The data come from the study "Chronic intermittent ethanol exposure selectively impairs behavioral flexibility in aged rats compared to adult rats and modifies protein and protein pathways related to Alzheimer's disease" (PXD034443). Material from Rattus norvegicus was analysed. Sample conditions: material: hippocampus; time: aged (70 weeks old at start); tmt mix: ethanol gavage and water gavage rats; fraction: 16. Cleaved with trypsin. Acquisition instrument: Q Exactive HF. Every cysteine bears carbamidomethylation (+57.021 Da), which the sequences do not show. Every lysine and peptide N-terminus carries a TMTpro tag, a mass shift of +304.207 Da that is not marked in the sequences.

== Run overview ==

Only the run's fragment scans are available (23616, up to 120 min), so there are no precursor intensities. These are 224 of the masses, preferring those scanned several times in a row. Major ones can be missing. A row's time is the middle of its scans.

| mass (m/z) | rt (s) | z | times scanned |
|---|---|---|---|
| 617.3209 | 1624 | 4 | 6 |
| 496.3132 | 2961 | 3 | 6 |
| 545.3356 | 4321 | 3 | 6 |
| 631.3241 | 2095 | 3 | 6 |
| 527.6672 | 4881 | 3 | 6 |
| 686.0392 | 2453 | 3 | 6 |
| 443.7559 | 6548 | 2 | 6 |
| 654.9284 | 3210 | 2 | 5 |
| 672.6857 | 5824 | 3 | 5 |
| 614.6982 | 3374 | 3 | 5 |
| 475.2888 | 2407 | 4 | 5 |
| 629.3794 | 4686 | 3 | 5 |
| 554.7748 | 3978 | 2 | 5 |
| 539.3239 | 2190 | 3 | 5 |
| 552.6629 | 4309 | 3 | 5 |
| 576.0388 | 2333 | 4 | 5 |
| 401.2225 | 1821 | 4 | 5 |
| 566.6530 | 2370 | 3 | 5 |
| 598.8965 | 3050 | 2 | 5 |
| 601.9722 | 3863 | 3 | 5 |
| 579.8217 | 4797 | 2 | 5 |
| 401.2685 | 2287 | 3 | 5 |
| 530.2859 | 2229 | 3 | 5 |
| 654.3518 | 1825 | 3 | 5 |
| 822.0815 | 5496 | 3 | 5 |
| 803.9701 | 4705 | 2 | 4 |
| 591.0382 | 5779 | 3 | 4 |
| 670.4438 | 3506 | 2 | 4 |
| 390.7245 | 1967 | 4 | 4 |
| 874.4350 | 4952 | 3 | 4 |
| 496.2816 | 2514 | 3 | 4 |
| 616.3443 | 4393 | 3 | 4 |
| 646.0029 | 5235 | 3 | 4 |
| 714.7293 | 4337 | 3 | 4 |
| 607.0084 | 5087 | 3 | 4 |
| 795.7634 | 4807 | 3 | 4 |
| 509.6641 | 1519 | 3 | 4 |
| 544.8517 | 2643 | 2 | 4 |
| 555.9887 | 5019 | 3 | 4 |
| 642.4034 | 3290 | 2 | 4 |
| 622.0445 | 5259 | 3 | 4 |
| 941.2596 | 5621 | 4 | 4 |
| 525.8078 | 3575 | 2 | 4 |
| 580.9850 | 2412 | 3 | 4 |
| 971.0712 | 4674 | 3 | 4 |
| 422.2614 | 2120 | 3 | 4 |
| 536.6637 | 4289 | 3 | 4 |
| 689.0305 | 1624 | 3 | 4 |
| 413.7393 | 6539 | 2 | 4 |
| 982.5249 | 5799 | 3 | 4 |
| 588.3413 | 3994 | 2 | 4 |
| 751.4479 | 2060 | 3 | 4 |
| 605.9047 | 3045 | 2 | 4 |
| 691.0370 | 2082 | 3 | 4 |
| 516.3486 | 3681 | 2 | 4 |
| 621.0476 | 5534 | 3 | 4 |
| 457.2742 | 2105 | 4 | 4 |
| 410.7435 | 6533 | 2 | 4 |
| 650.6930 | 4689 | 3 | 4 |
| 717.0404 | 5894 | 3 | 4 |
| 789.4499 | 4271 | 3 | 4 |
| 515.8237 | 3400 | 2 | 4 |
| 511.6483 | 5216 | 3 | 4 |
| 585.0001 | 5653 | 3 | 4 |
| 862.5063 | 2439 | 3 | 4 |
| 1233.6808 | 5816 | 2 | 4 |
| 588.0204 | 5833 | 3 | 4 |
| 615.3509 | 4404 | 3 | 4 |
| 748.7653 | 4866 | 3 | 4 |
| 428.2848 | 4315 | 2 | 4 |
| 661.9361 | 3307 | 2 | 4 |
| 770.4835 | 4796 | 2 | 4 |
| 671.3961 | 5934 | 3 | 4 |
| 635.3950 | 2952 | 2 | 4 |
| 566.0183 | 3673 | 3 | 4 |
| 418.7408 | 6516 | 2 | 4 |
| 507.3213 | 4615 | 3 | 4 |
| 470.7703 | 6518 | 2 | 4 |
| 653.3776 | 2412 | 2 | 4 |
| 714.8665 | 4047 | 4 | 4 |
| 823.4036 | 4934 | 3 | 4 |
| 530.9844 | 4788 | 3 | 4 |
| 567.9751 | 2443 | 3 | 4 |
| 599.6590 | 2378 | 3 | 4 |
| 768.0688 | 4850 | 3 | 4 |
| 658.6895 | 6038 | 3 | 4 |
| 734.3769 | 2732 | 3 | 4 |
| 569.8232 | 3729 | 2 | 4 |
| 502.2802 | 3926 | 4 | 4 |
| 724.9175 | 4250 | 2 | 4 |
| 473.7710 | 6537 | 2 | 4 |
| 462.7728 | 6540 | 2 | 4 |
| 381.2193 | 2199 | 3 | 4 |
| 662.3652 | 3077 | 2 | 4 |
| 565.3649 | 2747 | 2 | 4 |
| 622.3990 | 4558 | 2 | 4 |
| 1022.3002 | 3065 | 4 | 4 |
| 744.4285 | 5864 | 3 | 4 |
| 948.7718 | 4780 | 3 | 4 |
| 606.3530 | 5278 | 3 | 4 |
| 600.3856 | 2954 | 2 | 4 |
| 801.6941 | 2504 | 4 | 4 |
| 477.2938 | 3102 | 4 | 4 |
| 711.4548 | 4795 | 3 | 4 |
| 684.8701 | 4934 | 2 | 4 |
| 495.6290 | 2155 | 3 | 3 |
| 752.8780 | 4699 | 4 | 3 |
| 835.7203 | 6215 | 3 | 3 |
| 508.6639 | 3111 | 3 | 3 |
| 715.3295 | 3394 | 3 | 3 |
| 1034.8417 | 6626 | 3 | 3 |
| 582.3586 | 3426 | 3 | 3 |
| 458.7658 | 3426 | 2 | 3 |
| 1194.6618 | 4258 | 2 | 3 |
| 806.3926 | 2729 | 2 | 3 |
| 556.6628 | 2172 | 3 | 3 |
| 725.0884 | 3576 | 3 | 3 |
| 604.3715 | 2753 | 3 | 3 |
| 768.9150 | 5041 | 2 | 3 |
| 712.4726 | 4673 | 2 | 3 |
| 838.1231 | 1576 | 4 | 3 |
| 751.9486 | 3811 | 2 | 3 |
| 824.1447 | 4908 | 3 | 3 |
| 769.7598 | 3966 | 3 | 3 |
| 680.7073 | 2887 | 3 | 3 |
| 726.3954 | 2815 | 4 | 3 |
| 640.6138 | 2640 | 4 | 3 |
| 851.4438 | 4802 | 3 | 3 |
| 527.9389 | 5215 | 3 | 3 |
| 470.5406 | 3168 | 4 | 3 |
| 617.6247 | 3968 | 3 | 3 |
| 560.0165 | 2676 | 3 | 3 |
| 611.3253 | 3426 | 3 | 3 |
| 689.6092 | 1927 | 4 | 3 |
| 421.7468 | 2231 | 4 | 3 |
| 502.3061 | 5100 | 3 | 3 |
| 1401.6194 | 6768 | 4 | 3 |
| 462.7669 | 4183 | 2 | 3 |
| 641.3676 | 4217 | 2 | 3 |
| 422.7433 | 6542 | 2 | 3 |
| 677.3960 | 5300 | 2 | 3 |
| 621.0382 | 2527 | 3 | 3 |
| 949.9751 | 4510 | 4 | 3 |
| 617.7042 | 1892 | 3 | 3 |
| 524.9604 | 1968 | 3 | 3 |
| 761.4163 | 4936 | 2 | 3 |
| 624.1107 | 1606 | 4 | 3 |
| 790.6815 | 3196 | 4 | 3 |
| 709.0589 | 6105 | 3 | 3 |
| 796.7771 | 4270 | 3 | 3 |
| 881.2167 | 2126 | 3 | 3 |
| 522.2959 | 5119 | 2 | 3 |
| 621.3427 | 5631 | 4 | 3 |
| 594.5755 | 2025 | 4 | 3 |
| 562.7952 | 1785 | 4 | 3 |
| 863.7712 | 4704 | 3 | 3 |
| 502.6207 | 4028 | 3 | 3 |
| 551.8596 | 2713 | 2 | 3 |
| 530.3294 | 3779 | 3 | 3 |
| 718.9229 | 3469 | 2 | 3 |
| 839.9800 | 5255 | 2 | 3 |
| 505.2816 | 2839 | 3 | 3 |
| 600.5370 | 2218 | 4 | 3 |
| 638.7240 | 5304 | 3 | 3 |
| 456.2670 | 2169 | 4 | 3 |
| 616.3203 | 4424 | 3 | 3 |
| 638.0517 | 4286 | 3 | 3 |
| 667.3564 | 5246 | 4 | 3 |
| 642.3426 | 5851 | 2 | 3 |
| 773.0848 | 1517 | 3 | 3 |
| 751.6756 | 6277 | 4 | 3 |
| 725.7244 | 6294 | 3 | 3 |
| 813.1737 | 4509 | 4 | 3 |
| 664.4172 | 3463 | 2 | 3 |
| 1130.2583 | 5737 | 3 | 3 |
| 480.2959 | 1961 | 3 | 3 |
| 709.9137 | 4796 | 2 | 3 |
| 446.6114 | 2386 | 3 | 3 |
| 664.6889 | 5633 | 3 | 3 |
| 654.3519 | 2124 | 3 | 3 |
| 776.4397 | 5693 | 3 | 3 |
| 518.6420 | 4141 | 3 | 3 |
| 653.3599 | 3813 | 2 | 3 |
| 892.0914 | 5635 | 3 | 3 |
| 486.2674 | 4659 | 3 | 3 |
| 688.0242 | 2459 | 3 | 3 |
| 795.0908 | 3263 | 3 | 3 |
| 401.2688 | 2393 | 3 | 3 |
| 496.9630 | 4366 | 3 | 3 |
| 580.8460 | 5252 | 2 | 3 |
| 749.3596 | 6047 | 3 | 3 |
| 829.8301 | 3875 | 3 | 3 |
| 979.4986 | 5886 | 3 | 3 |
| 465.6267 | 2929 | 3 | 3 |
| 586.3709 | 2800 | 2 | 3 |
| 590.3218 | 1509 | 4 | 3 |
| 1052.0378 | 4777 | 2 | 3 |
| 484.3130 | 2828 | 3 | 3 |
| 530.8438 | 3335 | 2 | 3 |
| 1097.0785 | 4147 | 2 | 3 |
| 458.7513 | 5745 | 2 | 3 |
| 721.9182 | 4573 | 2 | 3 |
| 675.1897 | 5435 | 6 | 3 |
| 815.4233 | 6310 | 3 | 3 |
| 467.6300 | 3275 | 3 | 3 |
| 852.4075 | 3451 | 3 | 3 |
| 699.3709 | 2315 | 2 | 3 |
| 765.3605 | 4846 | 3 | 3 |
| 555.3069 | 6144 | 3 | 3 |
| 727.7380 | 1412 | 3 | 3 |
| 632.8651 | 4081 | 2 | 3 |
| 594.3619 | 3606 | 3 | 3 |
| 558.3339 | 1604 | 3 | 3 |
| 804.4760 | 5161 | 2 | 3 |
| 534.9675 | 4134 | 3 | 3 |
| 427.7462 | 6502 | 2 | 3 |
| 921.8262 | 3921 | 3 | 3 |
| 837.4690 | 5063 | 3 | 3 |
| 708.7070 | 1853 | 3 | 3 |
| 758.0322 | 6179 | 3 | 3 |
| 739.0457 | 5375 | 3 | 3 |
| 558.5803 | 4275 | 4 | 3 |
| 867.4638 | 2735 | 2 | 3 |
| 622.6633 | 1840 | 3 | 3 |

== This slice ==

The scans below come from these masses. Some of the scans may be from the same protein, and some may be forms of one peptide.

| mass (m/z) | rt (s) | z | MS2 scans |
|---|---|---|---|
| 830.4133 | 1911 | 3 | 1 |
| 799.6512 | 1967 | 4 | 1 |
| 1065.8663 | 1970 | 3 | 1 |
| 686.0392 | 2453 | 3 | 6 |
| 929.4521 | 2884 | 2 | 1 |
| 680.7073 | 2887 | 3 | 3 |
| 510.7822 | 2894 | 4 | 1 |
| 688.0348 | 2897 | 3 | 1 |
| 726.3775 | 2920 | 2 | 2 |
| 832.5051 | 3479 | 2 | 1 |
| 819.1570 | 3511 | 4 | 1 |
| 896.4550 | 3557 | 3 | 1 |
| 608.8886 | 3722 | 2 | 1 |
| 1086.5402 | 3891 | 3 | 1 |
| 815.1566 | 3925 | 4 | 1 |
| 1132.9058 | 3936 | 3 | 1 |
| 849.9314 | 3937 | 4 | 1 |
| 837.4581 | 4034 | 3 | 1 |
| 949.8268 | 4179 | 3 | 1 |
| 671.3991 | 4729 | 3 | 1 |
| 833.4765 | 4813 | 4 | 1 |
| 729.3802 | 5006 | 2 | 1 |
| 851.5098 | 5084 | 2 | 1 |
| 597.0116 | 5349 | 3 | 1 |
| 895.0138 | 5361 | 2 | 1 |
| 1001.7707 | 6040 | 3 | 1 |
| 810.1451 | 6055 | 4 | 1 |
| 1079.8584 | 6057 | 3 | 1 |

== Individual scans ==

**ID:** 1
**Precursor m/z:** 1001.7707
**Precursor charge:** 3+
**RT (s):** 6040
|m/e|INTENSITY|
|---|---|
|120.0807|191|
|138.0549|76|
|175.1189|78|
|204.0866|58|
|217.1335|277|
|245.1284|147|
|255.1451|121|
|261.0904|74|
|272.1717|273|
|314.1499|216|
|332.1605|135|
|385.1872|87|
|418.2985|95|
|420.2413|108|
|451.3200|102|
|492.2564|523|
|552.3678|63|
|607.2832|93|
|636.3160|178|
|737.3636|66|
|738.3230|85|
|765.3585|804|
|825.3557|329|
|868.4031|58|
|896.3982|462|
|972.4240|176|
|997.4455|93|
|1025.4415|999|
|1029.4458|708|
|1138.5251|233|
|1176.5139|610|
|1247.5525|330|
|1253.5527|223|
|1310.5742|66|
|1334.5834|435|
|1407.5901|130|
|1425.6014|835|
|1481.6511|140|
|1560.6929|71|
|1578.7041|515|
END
Top candidate: DSEEMEIDGDPFSAFGFSMN[Deamidated]GYPR, 0.99
Explained peaks:
ion	m/z
imm. F	120.0807
y1	175.1189
internal-PF-CO	217.1335
internal-PF	245.1284
y2-NH3	255.1451
internal-EM	261.0904
y2	272.1717
internal-PFS-H2O	314.1499
internal-PFS	332.1605
b1	420.2413
y4	492.2564
y5	607.2832
b3	636.3160
a4	737.3636
y6	738.3230
b4	765.3585
y7	825.3557
a5	868.4031
b5	896.3982
y8	972.4240
a6	997.4455
b6	1025.4415
y9	1029.4458
b7	1138.5251
y10	1176.5139
y11	1247.5525
b8	1253.5527
b9	1310.5742
y12	1334.5834
b10-H2O	1407.5901
b10	1425.6014
y13	1481.6511
y14-H2O	1560.6929
y14	1578.7041

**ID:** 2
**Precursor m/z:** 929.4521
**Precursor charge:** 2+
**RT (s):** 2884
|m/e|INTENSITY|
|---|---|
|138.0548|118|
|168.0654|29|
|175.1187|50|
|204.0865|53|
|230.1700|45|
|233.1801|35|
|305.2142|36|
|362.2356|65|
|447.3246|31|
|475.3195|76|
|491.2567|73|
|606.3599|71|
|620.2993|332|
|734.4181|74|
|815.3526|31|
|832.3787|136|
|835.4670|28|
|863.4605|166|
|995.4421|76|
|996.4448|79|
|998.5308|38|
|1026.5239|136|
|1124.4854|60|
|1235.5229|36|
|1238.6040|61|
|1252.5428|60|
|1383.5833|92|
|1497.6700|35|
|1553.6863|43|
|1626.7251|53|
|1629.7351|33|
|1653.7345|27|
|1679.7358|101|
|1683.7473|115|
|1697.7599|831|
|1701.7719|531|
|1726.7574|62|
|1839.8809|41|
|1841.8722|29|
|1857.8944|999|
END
Top candidate: GLMQEYPDEQTSR, 0.99
Explained peaks:
ion	m/z
y1	175.1187
intact tag	305.2142
b1	362.2356
a2	447.3246
b2	475.3195
y4	491.2567
b3	606.3599
y5	620.2993
b4	734.4181
y7-NH3	815.3526
y7	832.3787
a5	835.4670
b5	863.4605
y8	995.4421
y8 isotope	996.4448
a6	998.5308
b6	1026.5239
y9	1124.4854
y10-NH3	1235.5229
b8	1238.6040
y10	1252.5428
y11	1383.5833
prec	1857.8944

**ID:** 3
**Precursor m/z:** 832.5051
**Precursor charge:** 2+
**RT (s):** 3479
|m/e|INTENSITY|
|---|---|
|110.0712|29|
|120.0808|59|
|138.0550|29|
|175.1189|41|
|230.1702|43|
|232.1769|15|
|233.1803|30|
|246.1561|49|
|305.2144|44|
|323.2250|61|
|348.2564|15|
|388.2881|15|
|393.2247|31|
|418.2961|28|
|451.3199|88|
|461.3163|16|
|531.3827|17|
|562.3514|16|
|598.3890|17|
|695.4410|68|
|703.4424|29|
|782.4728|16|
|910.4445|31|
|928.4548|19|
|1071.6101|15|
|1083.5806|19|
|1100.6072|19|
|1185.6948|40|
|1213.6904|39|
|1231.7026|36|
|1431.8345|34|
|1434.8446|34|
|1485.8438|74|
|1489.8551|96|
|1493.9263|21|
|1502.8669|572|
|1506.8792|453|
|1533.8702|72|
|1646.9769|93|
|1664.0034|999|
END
Top candidate: RLESFYIK, 0.90
Explained peaks:
ion	m/z
imm. F	120.0808
intact tag	305.2144
y1	451.3199
b1	461.3163
b3	703.4424
b6-NH3	1083.5806
b6	1100.6072
y7-H2O	1185.6948
b7	1213.6904
prec	1664.0034

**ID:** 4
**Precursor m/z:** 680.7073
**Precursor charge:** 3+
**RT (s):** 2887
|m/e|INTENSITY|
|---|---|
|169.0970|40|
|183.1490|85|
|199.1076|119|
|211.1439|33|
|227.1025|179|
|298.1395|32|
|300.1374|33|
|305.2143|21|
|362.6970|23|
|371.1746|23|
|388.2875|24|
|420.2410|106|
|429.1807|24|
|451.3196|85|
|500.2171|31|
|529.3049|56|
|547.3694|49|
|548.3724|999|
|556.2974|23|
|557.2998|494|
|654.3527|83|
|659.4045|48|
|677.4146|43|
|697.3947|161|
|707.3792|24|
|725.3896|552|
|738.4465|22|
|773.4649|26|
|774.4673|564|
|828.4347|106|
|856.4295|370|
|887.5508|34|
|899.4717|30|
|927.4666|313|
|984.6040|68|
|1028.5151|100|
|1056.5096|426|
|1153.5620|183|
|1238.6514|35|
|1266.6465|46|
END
Top candidate: DHPAMAEPLPEPK, 0.99
Explained peaks:
ion	m/z
internal-PA	169.0970
internal-PL-CO	183.1490
internal-EP-CO	199.1076
internal-PL	211.1439
internal-EP	227.1025
internal-AEP	298.1395
internal-PAM	300.1374
intact tag	305.2143
internal-PAMA	371.1746
b1	420.2410
internal-MAEP	429.1807
y1	451.3196
internal-PAMAE	500.2171
a2	529.3049
y2	548.3724
b2	557.2998
b3	654.3527
y3-H2O	659.4045
y3	677.4146
a4	697.3947
b4-H2O	707.3792
b4	725.3896
y4	774.4673
a5	828.4347
b5	856.4295
y5	887.5508
a6	899.4717
b6	927.4666
y6	984.6040
a7	1028.5151
b7	1056.5096
b8	1153.5620
a9	1238.6514
b9	1266.6465

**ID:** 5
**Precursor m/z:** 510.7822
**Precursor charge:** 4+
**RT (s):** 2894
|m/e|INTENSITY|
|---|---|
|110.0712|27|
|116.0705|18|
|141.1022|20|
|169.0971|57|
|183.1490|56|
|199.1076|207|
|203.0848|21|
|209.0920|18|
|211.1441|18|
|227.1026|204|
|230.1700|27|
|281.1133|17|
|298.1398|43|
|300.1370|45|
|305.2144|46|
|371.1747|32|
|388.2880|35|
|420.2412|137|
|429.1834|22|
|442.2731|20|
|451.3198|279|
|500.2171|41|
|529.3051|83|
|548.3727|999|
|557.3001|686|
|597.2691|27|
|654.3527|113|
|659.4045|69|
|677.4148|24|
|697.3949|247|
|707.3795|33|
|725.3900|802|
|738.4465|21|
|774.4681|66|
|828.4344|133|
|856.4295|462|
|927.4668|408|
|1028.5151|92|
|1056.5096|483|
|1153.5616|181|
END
The same neutral mass as scan 4, in a different charge state and at about the same time. Shared peaks include that scan's b5, b6, b7, b8, y1, y2, y3 and y4.
Top candidate: DHPAMAEPLPEPK, 0.99
Explained peaks:
ion	m/z
imm. H	110.0712
internal-PA-CO	141.1022
internal-PA	169.0971
internal-PL-CO	183.1490
internal-EP-CO	199.1076
internal-AM	203.0848
internal-EP-H2O	209.0920
internal-PL	211.1441
internal-EP	227.1026
internal-AEP	298.1398
internal-PAM	300.1370
intact tag	305.2144
internal-PAMA	371.1747
b1	420.2412
internal-MAEP	429.1834
y1	451.3198
internal-PAMAE	500.2171
a2	529.3051
y2	548.3727
b2	557.3001
internal-PAMAEP	597.2691
b3	654.3527
y3-H2O	659.4045
y3	677.4148
a4	697.3949
b4-H2O	707.3795
b4	725.3900
y4	774.4681
a5	828.4344
b5	856.4295
b6	927.4668
a7	1028.5151
b7	1056.5096
b8	1153.5616

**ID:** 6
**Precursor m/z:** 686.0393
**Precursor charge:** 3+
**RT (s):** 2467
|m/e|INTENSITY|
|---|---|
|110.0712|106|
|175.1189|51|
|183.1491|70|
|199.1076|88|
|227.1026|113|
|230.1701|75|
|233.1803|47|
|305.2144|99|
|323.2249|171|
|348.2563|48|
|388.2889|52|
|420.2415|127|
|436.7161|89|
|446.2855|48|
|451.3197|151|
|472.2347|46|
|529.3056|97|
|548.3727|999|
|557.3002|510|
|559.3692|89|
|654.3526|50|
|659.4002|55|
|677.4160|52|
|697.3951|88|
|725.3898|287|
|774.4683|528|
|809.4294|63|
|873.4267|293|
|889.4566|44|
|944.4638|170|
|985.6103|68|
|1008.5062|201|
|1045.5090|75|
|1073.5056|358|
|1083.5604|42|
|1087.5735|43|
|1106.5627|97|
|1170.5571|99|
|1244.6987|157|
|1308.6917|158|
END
Against scan 4, the neutral mass is about 16.00 Da heavier. The peaks in common include that scan's b1, b2, b3, b4, y1, y2, y3 and y4.
Top candidate: DHPAM[Oxidation]AEPLPEPK, 0.99
Explained peaks:
ion	m/z
imm. H	110.0712
internal-EP-CO	199.1076
internal-EP	227.1026
intact tag	305.2144
b1	420.2415
b5++	436.7161
y1	451.3197
b6++	472.2347
a2	529.3056
y2	548.3727
b2	557.3002
b3	654.3526
y3-H2O	659.4002
y3	677.4160
a4	697.3951
b4	725.3898
y4	774.4683
b7-CH4SO	1008.5062

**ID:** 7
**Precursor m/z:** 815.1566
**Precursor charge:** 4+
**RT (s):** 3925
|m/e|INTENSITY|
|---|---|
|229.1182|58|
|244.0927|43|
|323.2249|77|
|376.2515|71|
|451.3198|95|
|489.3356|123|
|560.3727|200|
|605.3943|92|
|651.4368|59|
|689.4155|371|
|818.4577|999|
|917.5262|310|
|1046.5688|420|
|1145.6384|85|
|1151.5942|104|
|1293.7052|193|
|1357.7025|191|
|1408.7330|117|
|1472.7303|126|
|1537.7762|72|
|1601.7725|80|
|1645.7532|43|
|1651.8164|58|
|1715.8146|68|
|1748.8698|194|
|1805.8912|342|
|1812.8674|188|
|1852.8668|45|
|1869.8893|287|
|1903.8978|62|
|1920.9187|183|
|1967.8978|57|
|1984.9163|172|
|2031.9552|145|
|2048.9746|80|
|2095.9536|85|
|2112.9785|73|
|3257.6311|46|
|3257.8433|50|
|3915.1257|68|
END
Top candidate: ALAEEVEVQDGPNEDGNMFM[Oxidation]RPGK, 0.55; alternatively ALAEEVEVQDGPNEDGNM[Oxidation]FMRPGK, 0.45
The fragments leave the site open.
Explained peaks (top candidate):
ion	m/z
internal-EV	229.1182
internal-QD	244.0927
b1	376.2515
y1	451.3198
b2	489.3356
b3	560.3727
y3	605.3943
b4	689.4155
b5	818.4577
b6	917.5262
b7	1046.5688
b8	1145.6384
y9-CH4SO	1293.7052
y9	1357.7025
y10-CH4SO	1408.7330
y10	1472.7303
y11-CH4SO	1537.7762
y11	1601.7725
y12-CH4SO	1651.8164
y12	1715.8146
y13-CH4SO	1748.8698
y14-CH4SO	1805.8912
y13	1812.8674
y14-NH3	1852.8668
y14	1869.8893
y15-CH4SO	1920.9187
y15-NH3	1967.8978
y15	1984.9163
y16-CH4SO	2048.9746
y16-NH3	2095.9536
y16	2112.9785

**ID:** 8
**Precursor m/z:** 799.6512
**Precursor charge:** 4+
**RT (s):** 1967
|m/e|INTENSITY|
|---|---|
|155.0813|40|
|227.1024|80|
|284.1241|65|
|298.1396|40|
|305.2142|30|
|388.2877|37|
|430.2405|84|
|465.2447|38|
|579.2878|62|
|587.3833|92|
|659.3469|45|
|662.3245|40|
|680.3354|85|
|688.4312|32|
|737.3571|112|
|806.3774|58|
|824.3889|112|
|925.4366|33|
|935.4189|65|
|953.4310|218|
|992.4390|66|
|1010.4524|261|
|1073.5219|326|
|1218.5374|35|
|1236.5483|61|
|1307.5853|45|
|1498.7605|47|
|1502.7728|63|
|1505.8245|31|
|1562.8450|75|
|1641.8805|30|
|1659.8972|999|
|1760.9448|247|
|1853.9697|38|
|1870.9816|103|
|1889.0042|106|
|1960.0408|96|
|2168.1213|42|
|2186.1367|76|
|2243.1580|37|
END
Top candidate: CNTGSEGPEAQTPGKPSTETQPGTR, 0.99
Explained peaks:
ion	m/z
internal-GP	155.0813
internal-PE	227.1024
internal-EGP	284.1241
internal-PEA	298.1396
intact tag	305.2142
y4	430.2405
b1	465.2447
b2	579.2878
internal-PGK	587.3833
y6	659.3469
b3-H2O	662.3245
b3	680.3354
internal-TPGK	688.4312
b4	737.3571
b5-H2O	806.3774
b5	824.3889
a6	925.4366
b6-H2O	935.4189
b6	953.4310
b7-H2O	992.4390
b7	1010.4524
y10	1073.5219
b9-H2O	1218.5374
b9	1236.5483
b10	1307.5853
y11	1505.8245
y12	1562.8450
y13-H2O	1641.8805
y13	1659.8972
y14	1760.9448
y15-H2O	1870.9816
y15	1889.0042
y16	1960.0408
y18-H2O	2168.1213
y18	2186.1367
y19	2243.1580

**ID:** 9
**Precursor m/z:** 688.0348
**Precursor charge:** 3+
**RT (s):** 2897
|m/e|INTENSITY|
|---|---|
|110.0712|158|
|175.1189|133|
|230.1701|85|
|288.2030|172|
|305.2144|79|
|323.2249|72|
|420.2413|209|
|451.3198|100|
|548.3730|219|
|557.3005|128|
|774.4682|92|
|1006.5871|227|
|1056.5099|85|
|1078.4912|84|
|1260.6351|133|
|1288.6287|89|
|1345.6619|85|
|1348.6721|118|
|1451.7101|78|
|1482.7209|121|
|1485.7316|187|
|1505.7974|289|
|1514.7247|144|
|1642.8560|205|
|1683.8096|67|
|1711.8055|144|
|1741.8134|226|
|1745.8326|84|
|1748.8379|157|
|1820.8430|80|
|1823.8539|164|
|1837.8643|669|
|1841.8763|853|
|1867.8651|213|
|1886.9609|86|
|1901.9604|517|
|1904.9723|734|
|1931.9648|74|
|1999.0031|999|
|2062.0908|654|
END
Relative to scan 4, the neutral mass is about 21.98 Da heavier. Shared peaks include that scan's b1, b2, y1, y2 and y4. Shifted by that mass: scan 4's b7 to 1078.4912, b9 to 1288.6287.
Top candidate: DHPAMAEPLPEPK plus a sodium ion in place of a proton (+21.982 Da), site not determined, 0.90
Explained peaks:
ion	m/z
imm. H	110.0712
intact tag	305.2144
b1	420.2413
y1	451.3198
y2	548.3730
b2	557.3005
y4	774.4682
b7	1078.4912
a9	1260.6351
b9	1288.6287
y11	1505.7974
b11	1514.7247
y12	1642.8560
prec	2062.0908

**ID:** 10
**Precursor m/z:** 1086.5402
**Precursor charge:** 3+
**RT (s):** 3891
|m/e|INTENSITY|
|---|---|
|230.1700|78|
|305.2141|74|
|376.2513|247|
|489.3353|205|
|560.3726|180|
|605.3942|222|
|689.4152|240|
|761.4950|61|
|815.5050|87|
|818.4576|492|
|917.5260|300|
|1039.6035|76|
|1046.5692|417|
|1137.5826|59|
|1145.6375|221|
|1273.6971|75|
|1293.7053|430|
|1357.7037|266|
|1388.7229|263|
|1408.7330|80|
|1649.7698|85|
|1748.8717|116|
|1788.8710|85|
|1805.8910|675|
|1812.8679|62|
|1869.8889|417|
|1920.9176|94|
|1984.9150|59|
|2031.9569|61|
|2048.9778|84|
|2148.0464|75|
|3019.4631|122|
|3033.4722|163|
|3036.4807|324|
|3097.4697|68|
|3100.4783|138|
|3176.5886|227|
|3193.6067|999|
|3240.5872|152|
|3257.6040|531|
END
Top candidate: ALAEEVEVQDGPNEDGNM[Oxidation]FMRPGK, 0.95
Explained peaks:
ion	m/z
intact tag	305.2141
b1	376.2513
b2	489.3353
b3	560.3726
y3	605.3942
b4	689.4152
y4	761.4950
b5	818.4576
b6	917.5260
y6	1039.6035
b7	1046.5692
b8	1145.6375
b9	1273.6971
y9-CH4SO	1293.7053
y9	1357.7037
b10	1388.7229
y10-CH4SO	1408.7330
y13-CH4SO	1748.8717
y14-CH4SO	1805.8910
y13	1812.8679
y14	1869.8889
y15-CH4SO	1920.9176
y15	1984.9150
y16-CH4SO	2048.9778
y17-CH4SO	2148.0464
prec	3257.6040

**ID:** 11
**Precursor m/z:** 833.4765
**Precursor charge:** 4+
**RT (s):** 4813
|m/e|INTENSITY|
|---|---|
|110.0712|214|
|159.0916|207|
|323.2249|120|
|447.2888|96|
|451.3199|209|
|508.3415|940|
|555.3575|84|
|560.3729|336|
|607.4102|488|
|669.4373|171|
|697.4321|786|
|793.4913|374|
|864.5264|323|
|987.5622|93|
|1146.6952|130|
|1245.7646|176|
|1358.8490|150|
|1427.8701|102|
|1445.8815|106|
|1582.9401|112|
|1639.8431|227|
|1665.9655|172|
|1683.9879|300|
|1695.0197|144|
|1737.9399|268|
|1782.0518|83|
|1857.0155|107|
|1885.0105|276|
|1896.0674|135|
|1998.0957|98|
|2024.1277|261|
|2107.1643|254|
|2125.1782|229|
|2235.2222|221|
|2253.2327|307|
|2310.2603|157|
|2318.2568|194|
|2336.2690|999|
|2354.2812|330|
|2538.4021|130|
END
Top candidate: AALHPPALAVLSHTPDGATQTIAWVGK, 0.99
Explained peaks:
ion	m/z
imm. H	110.0712
imm. W	159.0916
b2	447.2888
y1	451.3199
y2	508.3415
b3	560.3729
y3	607.4102
a4	669.4373
b4	697.4321
y4	793.4913
y5	864.5264
b9	1146.6952
b10	1245.7646
b11	1358.8490
b12-H2O	1427.8701
b12	1445.8815
b13	1582.9401
b14-H2O	1665.9655
b14	1683.9879
b16	1896.0674
b18	2024.1277
b19-H2O	2107.1643
b19	2125.1782
b20-H2O	2235.2222
b20	2253.2327
b21-H2O	2336.2690
b21	2354.2812
b23	2538.4021

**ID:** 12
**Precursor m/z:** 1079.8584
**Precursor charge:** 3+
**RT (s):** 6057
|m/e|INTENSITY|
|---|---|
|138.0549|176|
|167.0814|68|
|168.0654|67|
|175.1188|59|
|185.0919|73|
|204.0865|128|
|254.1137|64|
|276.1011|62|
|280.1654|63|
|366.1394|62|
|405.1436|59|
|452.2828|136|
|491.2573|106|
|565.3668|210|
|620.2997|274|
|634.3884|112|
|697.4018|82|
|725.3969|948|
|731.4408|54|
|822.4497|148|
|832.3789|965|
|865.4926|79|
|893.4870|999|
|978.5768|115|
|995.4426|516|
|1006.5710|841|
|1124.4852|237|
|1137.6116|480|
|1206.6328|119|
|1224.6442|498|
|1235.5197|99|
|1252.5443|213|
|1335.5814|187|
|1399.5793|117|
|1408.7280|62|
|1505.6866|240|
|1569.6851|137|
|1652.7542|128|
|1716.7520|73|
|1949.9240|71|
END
Against scan 2, the neutral mass is about 1379.66 Da heavier. The peaks in common include that scan's y1, y4, y5, y7, y8, y9 and y10.
Top candidate: FLCPAIMSPSLFGLM[Oxidation]QEYPDEQTSR, 0.99
Explained peaks:
ion	m/z
internal-SP-H2O	167.0814
y1	175.1188
internal-SP	185.0919
internal-M[Oxidation]Q	276.1011
internal-M[Oxidation]QE	405.1436
b1	452.2828
y4	491.2573
b2	565.3668
y5	620.2997
a3	697.4018
b3	725.3969
b4	822.4497
y7	832.3789
a5	865.4926
b5	893.4870
a6	978.5768
y8	995.4426
b6	1006.5710
y9	1124.4852
b7	1137.6116
b8-H2O	1206.6328
b8	1224.6442
y10-NH3	1235.5197
y10	1252.5443
y11-CH4SO	1335.5814
y11	1399.5793
b10	1408.7280
y13-CH4SO	1505.6866
y13	1569.6851
y14-CH4SO	1652.7542
y14	1716.7520
y17-CH4SO	1949.9240

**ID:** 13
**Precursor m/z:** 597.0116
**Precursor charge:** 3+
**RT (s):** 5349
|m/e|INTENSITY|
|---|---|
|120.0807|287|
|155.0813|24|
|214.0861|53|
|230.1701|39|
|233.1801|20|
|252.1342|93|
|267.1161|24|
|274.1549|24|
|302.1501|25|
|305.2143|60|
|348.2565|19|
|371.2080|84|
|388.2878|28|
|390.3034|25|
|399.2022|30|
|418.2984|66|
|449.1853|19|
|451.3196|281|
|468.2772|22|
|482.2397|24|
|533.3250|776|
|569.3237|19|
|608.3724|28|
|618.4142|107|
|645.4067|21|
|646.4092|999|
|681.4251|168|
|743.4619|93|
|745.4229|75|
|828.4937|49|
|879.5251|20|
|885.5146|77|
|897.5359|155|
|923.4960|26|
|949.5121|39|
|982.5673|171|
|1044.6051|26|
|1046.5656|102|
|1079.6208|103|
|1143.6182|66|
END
Top candidate: LDLPPGFM[Oxidation]FK, 0.99
Explained peaks:
ion	m/z
imm. F	120.0807
internal-PG	155.0813
internal-PPG	252.1342
internal-PGF	302.1501
intact tag	305.2143
a1	390.3034
internal-PPGF	399.2022
b1	418.2984
internal-PGFM[Oxidation]	449.1853
y1	451.3196
b2	533.3250
a3	618.4142
b3	646.4092
y3-CH4SO	681.4251
b4	743.4619
y3	745.4229
y4-CH4SO	828.4937
b6-H2O	879.5251
y5-CH4SO	885.5146
b6	897.5359
y5	949.5121
y6-CH4SO	982.5673
b7	1044.6051
y6	1046.5656
y7-CH4SO	1079.6208
y7	1143.6182

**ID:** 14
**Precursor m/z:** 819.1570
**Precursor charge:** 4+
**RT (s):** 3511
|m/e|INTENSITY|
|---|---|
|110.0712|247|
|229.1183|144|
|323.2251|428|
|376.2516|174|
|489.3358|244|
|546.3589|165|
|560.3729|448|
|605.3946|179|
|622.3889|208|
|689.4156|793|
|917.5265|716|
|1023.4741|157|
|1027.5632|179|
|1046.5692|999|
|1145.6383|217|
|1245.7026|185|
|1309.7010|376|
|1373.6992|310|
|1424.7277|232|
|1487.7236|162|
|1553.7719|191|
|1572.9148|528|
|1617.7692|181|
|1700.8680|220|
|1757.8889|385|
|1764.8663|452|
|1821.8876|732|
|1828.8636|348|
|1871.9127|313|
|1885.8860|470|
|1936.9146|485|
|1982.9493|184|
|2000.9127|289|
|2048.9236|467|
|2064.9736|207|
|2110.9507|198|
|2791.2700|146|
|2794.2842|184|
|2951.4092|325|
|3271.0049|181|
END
Compared with scan 10, this peptide measures about 16.00 Da heavier. Shared peaks include scan 10's b1, b2, b3, b4, b6, b7, b8 and y3. Moved by the same mass: scan 10's y9 to 1373.6992, y13 to 1828.8636, y14 to 1885.8860, y15 to 2000.9127.
Top candidate: ALAEEVEVQDGPNEDGNM[Oxidation]FM[Oxidation]RPGK, 0.99
Explained peaks:
ion	m/z
internal-EV	229.1183
b1	376.2516
b2	489.3358
b3	560.3729
y3	605.3946
b4	689.4156
b6	917.5265
b7	1046.5692
b8	1145.6383
y9-CH4SO	1309.7010
y9	1373.6992
y10-CH4SO	1424.7277
y11-CH4SO	1553.7719
y11	1617.7692
y13-CH4SO	1764.8663
y14-CH4SO	1821.8876
y13	1828.8636
y14	1885.8860
y15-CH4SO	1936.9146
y15	2000.9127
y16-CH4SO	2064.9736
y16-H2O	2110.9507

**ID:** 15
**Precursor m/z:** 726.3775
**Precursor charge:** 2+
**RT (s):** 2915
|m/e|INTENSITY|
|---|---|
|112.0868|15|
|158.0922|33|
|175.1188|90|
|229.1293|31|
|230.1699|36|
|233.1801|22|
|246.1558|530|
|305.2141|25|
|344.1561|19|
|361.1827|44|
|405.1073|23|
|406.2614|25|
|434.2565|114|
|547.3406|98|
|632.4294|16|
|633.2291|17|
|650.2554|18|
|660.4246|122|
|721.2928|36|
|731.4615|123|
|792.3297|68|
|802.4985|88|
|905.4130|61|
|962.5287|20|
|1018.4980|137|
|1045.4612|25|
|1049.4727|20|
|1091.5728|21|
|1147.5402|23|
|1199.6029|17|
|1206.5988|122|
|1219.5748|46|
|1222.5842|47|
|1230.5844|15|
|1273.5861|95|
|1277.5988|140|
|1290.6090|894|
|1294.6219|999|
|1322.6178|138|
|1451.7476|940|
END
Top candidate: ELLAACEDAR, 0.99
Explained peaks:
ion	m/z
imm. R-NH3	112.0868
y1-NH3	158.0922
y1	175.1188
y2-NH3	229.1293
y2	246.1558
intact tag	305.2141
y3-NH3	344.1561
y3	361.1827
internal-CED	405.1073
a1	406.2614
b1	434.2565
b2	547.3406
a3	632.4294
y5-NH3	633.2291
y5	650.2554
b3	660.4246
y6	721.2928
b4	731.4615
y7	792.3297
b5	802.4985
y8	905.4130
b6	962.5287
y9	1018.4980
b7	1091.5728
b8	1206.5988
prec	1451.7476

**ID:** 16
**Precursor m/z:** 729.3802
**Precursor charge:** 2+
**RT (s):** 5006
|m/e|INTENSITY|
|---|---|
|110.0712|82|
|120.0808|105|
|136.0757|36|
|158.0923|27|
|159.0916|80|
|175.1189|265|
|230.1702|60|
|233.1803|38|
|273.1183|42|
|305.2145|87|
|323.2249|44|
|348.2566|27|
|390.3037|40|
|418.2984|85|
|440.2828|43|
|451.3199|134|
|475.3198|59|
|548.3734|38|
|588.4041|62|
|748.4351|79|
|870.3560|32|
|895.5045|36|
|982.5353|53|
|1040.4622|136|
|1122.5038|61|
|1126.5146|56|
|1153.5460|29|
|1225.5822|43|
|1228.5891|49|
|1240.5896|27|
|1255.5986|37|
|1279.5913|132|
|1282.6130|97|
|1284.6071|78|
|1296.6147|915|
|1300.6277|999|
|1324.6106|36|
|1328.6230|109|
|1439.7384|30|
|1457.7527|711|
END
Top candidate: LGLCFSWDR, 0.99
Explained peaks:
ion	m/z
imm. F	120.0808
y1-NH3	158.0923
imm. W	159.0916
y1	175.1189
y2-NH3	273.1183
intact tag	305.2145
a1	390.3037
b1	418.2984
b2	475.3198
b3	588.4041
b4	748.4351
y6	870.3560
b5	895.5045
b6	982.5353
y8	1040.4622
prec	1457.7527

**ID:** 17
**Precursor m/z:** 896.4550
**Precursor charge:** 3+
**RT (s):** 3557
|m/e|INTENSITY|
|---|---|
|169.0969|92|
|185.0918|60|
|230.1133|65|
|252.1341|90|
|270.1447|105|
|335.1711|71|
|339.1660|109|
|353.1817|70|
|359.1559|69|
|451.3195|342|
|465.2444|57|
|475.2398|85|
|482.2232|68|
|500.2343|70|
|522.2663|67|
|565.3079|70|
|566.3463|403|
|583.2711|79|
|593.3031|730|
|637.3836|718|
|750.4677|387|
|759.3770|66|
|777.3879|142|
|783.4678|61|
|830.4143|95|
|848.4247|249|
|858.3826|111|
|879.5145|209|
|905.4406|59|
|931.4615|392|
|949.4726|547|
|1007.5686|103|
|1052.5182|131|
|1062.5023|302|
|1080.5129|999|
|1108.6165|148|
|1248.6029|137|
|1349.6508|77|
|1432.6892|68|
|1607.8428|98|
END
Top candidate: CGAPSATMPATTETQEIADK, 0.99
Explained peaks:
ion	m/z
internal-AP	169.0969
internal-PS	185.0918
internal-TQ	230.1133
internal-PAT-H2O	252.1341
internal-PAT	270.1447
internal-ETQ	359.1559
y1	451.3195
b1	465.2444
internal-PATTE	500.2343
b2	522.2663
a3	565.3079
y2	566.3463
b3	593.3031
y3	637.3836
y4	750.4677
b5-H2O	759.3770
b5	777.3879
b6-H2O	830.4143
b6	848.4247
y5	879.5145
b7-H2O	931.4615
b7	949.4726
y6	1007.5686
a8	1052.5182
b8-H2O	1062.5023
b8	1080.5129
y7	1108.6165
b10	1248.6029
b11	1349.6508
b12-H2O	1432.6892
y12	1607.8428

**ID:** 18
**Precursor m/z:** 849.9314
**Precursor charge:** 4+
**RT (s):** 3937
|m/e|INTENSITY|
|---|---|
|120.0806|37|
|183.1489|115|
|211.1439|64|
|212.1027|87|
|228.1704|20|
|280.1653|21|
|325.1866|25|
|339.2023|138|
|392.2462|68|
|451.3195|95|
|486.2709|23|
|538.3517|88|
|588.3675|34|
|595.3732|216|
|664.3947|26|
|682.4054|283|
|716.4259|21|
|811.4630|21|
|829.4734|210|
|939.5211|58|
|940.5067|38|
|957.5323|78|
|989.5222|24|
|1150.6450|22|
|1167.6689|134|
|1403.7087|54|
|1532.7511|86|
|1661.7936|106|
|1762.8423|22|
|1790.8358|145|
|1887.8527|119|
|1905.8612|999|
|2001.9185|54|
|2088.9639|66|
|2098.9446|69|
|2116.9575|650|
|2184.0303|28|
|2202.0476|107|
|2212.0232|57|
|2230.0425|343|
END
Top candidate: SPVQSADREEEEEDPNLPIQFSGSK, 0.99
Explained peaks:
ion	m/z
imm. F	120.0806
internal-LP-CO	183.1489
internal-LP	211.1439
internal-PN	212.1027
internal-PVQ	325.1866
internal-PIQ	339.2023
b1	392.2462
y1	451.3195
internal-PIQF	486.2709
y2	538.3517
b3	588.3675
y3	595.3732
y4-H2O	664.3947
y4	682.4054
b4	716.4259
y5-H2O	811.4630
y5	829.4734
y6-H2O	939.5211
y6-NH3	940.5067
y6	957.5323
b7	989.5222
y8-NH3	1150.6450
y8	1167.6689
b10	1403.7087
b11	1532.7511
b12	1661.7936
a13	1762.8423
b13	1790.8358
b14-H2O	1887.8527
b14	1905.8612
a16	2088.9639
b16-H2O	2098.9446
b16	2116.9575
a17	2202.0476
b17-H2O	2212.0232
b17	2230.0425

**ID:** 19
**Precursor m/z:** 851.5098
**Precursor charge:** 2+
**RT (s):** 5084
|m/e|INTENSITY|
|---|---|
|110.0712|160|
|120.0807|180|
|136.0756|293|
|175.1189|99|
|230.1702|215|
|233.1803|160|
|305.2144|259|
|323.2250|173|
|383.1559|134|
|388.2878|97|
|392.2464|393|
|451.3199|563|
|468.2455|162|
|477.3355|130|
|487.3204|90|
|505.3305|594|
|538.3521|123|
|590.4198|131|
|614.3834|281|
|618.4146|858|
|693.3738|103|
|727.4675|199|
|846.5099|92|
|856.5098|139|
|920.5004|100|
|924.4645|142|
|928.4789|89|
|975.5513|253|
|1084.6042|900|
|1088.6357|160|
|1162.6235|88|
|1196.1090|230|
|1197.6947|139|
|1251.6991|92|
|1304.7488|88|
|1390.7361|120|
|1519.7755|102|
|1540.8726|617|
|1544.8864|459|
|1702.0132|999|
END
Top candidate: SILPMELYK, 0.99
Explained peaks:
ion	m/z
imm. Y	136.0756
intact tag	305.2144
b1	392.2464
y1	451.3199
a2	477.3355
b2-H2O	487.3204
b2	505.3305
a3	590.4198
y2	614.3834
b3	618.4146
y3	727.4675
b5	846.5099
y4	856.5098
b6	975.5513
y6	1084.6042
b7	1088.6357
y7	1197.6947
b8	1251.6991
prec	1702.0132

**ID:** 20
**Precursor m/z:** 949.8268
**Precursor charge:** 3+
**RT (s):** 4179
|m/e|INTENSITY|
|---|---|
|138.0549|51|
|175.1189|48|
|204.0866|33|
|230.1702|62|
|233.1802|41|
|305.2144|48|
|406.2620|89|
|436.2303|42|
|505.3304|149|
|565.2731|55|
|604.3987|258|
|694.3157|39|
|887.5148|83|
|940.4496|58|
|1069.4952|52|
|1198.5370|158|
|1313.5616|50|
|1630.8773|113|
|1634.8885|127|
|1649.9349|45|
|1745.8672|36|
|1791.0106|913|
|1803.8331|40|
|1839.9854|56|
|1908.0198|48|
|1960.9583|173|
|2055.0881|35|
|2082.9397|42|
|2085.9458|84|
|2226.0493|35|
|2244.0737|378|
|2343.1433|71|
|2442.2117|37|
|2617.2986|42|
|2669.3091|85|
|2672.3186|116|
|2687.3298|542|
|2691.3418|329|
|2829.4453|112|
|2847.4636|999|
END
Top candidate: TVVPADTNKDEEFVEEFNR, 0.99
Explained peaks:
ion	m/z
y1	175.1189
intact tag	305.2144
b1	406.2620
y3	436.2303
b2	505.3304
y4	565.2731
b3	604.3987
y5	694.3157
b6	887.5148
y7	940.4496
y8	1069.4952
y9	1198.5370
y10	1313.5616
b10	1649.9349
y11	1745.8672
b12	1908.0198
y13	1960.9583
b13	2055.0881
y16-H2O	2226.0493
y16	2244.0737
y17	2343.1433
y18	2442.2117
prec	2847.4636

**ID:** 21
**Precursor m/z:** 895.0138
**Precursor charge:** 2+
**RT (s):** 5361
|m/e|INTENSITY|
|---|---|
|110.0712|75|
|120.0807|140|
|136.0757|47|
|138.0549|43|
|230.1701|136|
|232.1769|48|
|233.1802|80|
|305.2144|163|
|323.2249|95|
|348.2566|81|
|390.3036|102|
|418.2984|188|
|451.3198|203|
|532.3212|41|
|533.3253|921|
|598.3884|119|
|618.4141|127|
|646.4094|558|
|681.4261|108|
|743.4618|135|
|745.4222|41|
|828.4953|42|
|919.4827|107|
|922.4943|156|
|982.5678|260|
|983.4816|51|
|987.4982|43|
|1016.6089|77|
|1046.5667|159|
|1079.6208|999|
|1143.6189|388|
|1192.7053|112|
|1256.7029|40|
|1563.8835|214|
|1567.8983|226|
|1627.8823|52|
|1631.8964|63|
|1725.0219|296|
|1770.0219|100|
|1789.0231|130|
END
Same neutral mass as scan 13, at another charge and at about the same time. Shared peaks include that scan's b1, b2, b3, b4, y1, y3, y6 and y7.
Top candidate: LDLPPGFM[Oxidation]FK, 0.99
Explained peaks:
ion	m/z
imm. F	120.0807
intact tag	305.2144
a1	390.3036
b1	418.2984
y1	451.3198
b2	533.3253
y2	598.3884
a3	618.4141
b3	646.4094
y3-CH4SO	681.4261
b4	743.4618
y3	745.4222
y4-CH4SO	828.4953
y6-CH4SO	982.5678
y6	1046.5667
y7-CH4SO	1079.6208
y7	1143.6189
y8-CH4SO	1192.7053
y8	1256.7029
prec	1789.0231

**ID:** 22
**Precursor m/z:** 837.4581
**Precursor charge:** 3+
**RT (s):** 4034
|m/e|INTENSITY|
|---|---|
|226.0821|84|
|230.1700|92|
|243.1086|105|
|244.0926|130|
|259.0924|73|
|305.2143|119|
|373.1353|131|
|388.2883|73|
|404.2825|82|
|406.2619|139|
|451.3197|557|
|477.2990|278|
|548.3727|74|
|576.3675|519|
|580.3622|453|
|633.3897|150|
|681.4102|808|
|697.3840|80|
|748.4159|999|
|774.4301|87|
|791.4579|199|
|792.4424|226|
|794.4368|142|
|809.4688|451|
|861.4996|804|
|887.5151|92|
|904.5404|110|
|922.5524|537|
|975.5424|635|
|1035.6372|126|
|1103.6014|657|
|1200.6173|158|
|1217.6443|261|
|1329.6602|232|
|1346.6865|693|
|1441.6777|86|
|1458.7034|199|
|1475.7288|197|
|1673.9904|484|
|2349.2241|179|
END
Top candidate: TAVGDLNQNEEILQTEK, 0.99
Explained peaks:
ion	m/z
internal-NE-H2O	226.0821
internal-NQ	243.1086
internal-NE	244.0926
internal-EE	259.0924
intact tag	305.2143
internal-NEE	373.1353
b1	406.2619
y1	451.3197
b2	477.2990
a3	548.3727
b3	576.3675
y2	580.3622
b4	633.3897
y3	681.4102
b5	748.4159
y4-H2O	791.4579
y4-NH3	792.4424
y4	809.4688
b6	861.4996
y5-H2O	904.5404
y5	922.5524
b7	975.5424
y6	1035.6372
b8	1103.6014
b9-NH3	1200.6173
b9	1217.6443
b10-NH3	1329.6602
b10	1346.6865
b11-NH3	1458.7034
b11	1475.7288

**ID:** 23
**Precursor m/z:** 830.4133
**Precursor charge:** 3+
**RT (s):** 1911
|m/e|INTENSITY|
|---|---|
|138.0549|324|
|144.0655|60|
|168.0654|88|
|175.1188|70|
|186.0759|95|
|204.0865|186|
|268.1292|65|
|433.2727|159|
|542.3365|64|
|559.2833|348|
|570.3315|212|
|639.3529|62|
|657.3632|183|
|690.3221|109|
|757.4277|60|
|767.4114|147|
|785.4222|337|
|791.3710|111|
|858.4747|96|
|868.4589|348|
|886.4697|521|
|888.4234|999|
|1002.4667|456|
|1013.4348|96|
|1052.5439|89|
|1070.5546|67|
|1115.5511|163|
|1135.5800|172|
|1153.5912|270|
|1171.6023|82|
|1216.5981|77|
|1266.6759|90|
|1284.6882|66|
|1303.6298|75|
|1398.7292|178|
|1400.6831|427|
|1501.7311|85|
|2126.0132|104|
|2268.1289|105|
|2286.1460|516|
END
Top candidate: QHSQTPSTLNPTMPASER with O-linked sugar of composition HexNAc1 (+203.079 Da) (unlocalised), 0.90
Explained peaks:
ion	m/z
oxonium HexNAc fragment	138.0549
oxonium HexNAc fragment	144.0655
oxonium HexNAc-2H2O	168.0654
y1	175.1188
oxonium HexNAc-H2O	186.0759
oxonium HexNAc	204.0865
b1	433.2727
a2	542.3365
y5	559.2833
b2	570.3315
b3-H2O	639.3529
b3	657.3632
y6	690.3221
a4	757.4277
b4-H2O	767.4114
b4	785.4222
y7	791.3710
a5	858.4747
b5-H2O	868.4589
b5	886.4697
y8	888.4234
y9	1002.4667
b7-H2O	1052.5439
b7	1070.5546
y10	1115.5511
b8-H2O	1153.5912
b8	1171.6023
y11	1216.5981
b9-H2O	1266.6759
b9	1284.6882
y12	1303.6298
b10	1398.7292
y13	1400.6831
y14	1501.7311
Y0	2286.1460

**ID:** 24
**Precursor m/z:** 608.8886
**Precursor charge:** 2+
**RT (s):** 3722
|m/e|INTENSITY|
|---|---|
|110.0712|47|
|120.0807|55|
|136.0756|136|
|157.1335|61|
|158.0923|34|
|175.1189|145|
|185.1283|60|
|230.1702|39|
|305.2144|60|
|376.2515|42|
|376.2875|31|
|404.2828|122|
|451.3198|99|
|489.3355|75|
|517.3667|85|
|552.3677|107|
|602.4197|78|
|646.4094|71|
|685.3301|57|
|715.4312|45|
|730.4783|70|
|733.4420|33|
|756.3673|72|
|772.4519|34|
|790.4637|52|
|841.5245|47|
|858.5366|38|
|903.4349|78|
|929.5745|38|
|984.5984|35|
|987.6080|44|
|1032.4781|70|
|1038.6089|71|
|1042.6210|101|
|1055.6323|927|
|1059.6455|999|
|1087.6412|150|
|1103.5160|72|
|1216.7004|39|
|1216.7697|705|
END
Top candidate: ALLQQALR, 0.90
Explained peaks:
ion	m/z
y1-NH3	158.0923
y1	175.1189
intact tag	305.2144
b1	376.2515
b2	489.3355
b3	602.4197
b4	730.4783
y7	841.5245
b5	858.5366
b6	929.5745
prec	1216.7697

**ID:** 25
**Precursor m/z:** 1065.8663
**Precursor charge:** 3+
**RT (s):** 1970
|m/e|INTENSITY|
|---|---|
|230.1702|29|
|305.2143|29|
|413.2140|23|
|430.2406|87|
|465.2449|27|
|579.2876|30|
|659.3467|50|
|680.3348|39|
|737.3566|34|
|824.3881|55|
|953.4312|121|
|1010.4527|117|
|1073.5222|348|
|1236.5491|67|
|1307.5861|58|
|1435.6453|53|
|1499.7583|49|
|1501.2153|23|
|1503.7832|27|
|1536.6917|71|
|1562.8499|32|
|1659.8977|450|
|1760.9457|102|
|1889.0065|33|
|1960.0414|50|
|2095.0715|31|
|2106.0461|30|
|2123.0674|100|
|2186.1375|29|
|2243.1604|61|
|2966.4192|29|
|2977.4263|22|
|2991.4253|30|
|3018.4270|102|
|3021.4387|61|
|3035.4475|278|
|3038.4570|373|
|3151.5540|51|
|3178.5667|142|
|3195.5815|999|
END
The same neutral mass as scan 8, in a different charge state and at about the same time. Recurring here: that scan's y10, y12, y13, y14, y15, y16, y18 and y19.
Top candidate: CNTGSEGPEAQTPGKPSTETQPGTR, 0.99
Explained peaks:
ion	m/z
intact tag	305.2143
y4-NH3	413.2140
y4	430.2406
b1	465.2449
b2	579.2876
y6	659.3467
b3	680.3348
b4	737.3566
b5	824.3881
b6	953.4312
b7	1010.4527
y10	1073.5222
b9	1236.5491
b10	1307.5861
b11	1435.6453
b12	1536.6917
y12	1562.8499
y13	1659.8977
y14	1760.9457
y15	1889.0065
y16	1960.0414
a15	2095.0715
b15-NH3	2106.0461
b15	2123.0674
y18	2186.1375
y19	2243.1604
prec	3195.5815

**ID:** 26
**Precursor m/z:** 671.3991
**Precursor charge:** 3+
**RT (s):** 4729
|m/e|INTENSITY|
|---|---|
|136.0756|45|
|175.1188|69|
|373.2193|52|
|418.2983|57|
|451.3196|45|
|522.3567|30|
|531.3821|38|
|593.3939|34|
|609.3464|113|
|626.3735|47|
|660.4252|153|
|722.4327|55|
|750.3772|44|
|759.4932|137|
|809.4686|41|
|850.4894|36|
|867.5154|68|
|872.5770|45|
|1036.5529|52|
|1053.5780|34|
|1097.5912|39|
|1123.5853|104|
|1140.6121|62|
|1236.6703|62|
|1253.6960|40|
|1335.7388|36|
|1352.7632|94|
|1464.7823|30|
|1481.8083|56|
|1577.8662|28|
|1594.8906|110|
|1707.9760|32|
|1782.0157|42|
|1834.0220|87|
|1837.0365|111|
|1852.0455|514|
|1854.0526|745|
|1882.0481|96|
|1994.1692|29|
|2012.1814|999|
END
Top candidate: LLEVLSGEQLPRPTR, 0.99
Explained peaks:
ion	m/z
y1	175.1188
y3	373.2193
b1	418.2983
b2	531.3821
y5-NH3	609.3464
y5	626.3735
b3	660.4252
y6-NH3	722.4327
b4	759.4932
y7-NH3	850.4894
y7	867.5154
b5	872.5770
y9-NH3	1036.5529
y9	1053.5780
y10-NH3	1123.5853
y10	1140.6121
y11-NH3	1236.6703
y11	1253.6960
y12-NH3	1335.7388
y12	1352.7632
y13-NH3	1464.7823
y13	1481.8083
y14-NH3	1577.8662
y14	1594.8906
prec	2012.1814

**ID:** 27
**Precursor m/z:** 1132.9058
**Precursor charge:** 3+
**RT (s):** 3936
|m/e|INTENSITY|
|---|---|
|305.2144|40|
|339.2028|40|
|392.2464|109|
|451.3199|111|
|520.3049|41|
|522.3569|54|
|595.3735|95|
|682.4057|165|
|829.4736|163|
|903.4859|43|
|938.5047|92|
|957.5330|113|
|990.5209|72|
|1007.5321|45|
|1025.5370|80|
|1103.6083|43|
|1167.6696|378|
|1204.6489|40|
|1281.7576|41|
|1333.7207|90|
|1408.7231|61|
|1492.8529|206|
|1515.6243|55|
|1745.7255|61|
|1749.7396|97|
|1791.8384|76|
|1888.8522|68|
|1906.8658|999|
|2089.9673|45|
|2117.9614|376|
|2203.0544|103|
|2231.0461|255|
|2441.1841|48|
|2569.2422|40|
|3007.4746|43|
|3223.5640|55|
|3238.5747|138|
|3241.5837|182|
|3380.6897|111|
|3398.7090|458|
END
The same neutral mass as scan 18, at another charge and at about the same time. Shared peaks include scan 18's b1, y1, y3, y4, y5, y6 and y8.
Top candidate: SPVQSADREEEEEDPNLPIQFSGSK, 0.90
Explained peaks:
ion	m/z
intact tag	305.2144
internal-PIQ	339.2028
b1	392.2464
y1	451.3199
y3	595.3735
y4	682.4057
y5	829.4736
y6	957.5330
y8	1167.6696
b14-NH3	1888.8522

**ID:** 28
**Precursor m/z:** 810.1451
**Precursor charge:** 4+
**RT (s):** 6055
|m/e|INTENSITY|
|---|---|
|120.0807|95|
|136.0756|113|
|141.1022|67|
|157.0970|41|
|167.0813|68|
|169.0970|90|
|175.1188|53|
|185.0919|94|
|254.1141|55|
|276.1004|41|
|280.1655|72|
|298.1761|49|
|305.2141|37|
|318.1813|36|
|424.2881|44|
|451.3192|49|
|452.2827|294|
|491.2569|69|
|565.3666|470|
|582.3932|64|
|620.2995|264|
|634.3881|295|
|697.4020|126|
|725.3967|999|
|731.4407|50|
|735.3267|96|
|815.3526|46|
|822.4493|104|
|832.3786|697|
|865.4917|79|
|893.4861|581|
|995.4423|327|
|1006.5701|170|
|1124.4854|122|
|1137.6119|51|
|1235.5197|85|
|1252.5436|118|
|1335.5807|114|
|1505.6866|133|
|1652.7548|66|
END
Same neutral mass as scan 12, in a different charge state and at about the same time. The peaks in common include that scan's b7, y1, y4, y5, y7, y8, y9 and y10.
Top candidate: FLCPAIMSPSLFGLM[Oxidation]QEYPDEQTSR, 0.85; alternatively FLCPAIM[Oxidation]SPSLFGLMQEYPDEQTSR, 0.15
The fragments leave the site open.
Explained peaks (top candidate):
ion	m/z
imm. F	120.0807
imm. Y	136.0756
internal-PA-CO	141.1022
internal-SP-CO	157.0970
internal-SP-H2O	167.0813
internal-PA	169.0970
y1	175.1188
internal-SP	185.0919
internal-M[Oxidation]Q	276.1004
internal-PSL-H2O	280.1655
internal-PSL	298.1761
intact tag	305.2141
internal-LFG	318.1813
a1	424.2881
b1	452.2827
y4	491.2569
b2	565.3666
y5	620.2995
a3	697.4020
b3	725.3967
y6	735.3267
y7-NH3	815.3526
b4	822.4493
y7	832.3786
a5	865.4917
b5	893.4861
y8	995.4423
b6	1006.5701
y9	1124.4854
b7	1137.6119
y10-NH3	1235.5197
y10	1252.5436
y11-CH4SO	1335.5807
y13-CH4SO	1505.6866
y14-CH4SO	1652.7548

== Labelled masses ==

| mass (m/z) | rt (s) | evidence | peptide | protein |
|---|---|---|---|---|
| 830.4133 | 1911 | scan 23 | QHSQTPSTLNPTMPASER plus O-linked sugar of composition HexNAc1 (+203.079 Da), site not determined | Syngap1 |
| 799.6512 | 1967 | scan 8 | CNTGSEGPEAQTPGKPSTETQPGTR | Pitpnm1 |
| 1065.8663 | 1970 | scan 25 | CNTGSEGPEAQTPGKPSTETQPGTR | Pitpnm1 |
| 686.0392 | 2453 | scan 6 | DHPAM[Oxidation]AEPLPEPK | Syngap1 |
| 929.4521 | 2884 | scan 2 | GLMQEYPDEQTSR | Syngap1 |
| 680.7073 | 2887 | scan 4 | DHPAMAEPLPEPK | Syngap1 |
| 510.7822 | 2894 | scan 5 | DHPAMAEPLPEPK | Syngap1 |
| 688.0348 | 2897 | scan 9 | DHPAMAEPLPEPK and a sodium ion in place of a proton (+21.982 Da), position not fixed by the fragments | Syngap1 |
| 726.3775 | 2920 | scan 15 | ELLAACEDAR | Sptbn4 |
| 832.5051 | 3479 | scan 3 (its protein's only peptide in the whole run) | RLESFYIK | Hexb (rests on one peptide) |
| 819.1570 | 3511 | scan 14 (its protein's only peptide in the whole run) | ALAEEVEVQDGPNEDGNM[Oxidation]FM[Oxidation]RPGK | Cyc1 (rests on one peptide) |
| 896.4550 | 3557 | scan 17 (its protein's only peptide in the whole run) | CGAPSATMPATTETQEIADK | Cstb (rests on one peptide) |
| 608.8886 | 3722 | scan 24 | ALLQQALR | Sptbn4 |
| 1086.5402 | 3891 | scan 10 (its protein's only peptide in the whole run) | ALAEEVEVQDGPNEDGNM[Oxidation]FMRPGK | Cyc1 (rests on one peptide) |
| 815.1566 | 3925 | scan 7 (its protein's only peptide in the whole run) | ALAEEVEVQDGPNEDGNMFM[Oxidation]RPGK (site uncertain) | Cyc1 (rests on one peptide) |
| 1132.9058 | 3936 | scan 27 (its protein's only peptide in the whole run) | SPVQSADREEEEEDPNLPIQFSGSK | Uqcc4 (rests on one peptide) |
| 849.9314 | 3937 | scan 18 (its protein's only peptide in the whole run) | SPVQSADREEEEEDPNLPIQFSGSK | Uqcc4 (rests on one peptide) |
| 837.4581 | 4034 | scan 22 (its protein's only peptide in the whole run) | TAVGDLNQNEEILQTEK | Grid2 (rests on one peptide) |
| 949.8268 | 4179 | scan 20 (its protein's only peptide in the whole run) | TVVPADTNKDEEFVEEFNR | Xiap (rests on one peptide) |
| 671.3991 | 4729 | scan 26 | LLEVLSGEQLPRPTR | Sptbn4 |
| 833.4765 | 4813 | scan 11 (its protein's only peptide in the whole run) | AALHPPALAVLSHTPDGATQTIAWVGK | Npepl1 (rests on one peptide) |
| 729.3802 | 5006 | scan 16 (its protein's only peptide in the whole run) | LGLCFSWDR | Lars2 (rests on one peptide) |
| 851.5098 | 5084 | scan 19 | SILPMELYK | Syngap1 |
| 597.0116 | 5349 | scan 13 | LDLPPGFM[Oxidation]FK | Bin1 |
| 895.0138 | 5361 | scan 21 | LDLPPGFM[Oxidation]FK | Bin1 |
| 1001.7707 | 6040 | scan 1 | DSEEMEIDGDPFSAFGFSMN[Deamidated]GYPR | Dnajb4 |
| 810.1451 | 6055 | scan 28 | FLCPAIMSPSLFGLM[Oxidation]QEYPDEQTSR (site uncertain) | Syngap1 |
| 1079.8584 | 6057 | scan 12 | FLCPAIMSPSLFGLM[Oxidation]QEYPDEQTSR | Syngap1 |

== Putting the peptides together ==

- Scans 2, 4, 5, 6, 9, 12, 19, 23 and 28: 5 peptides of Ras/Rap GTPase-activating protein SynGAP (Syngap1, Q9QUH6). These scans cover residues 410-418, 597-621, 1136-1153 and 1276-1288 of its 1308 residues.
- Scans 15, 24 and 26: 3 peptides of Spectrin, beta, non-erythrocytic 4 (Sptbn4, A0A0G2K677). These scans cover residues 147-161, 757-764 and 1970-1979 of its 2609 residues.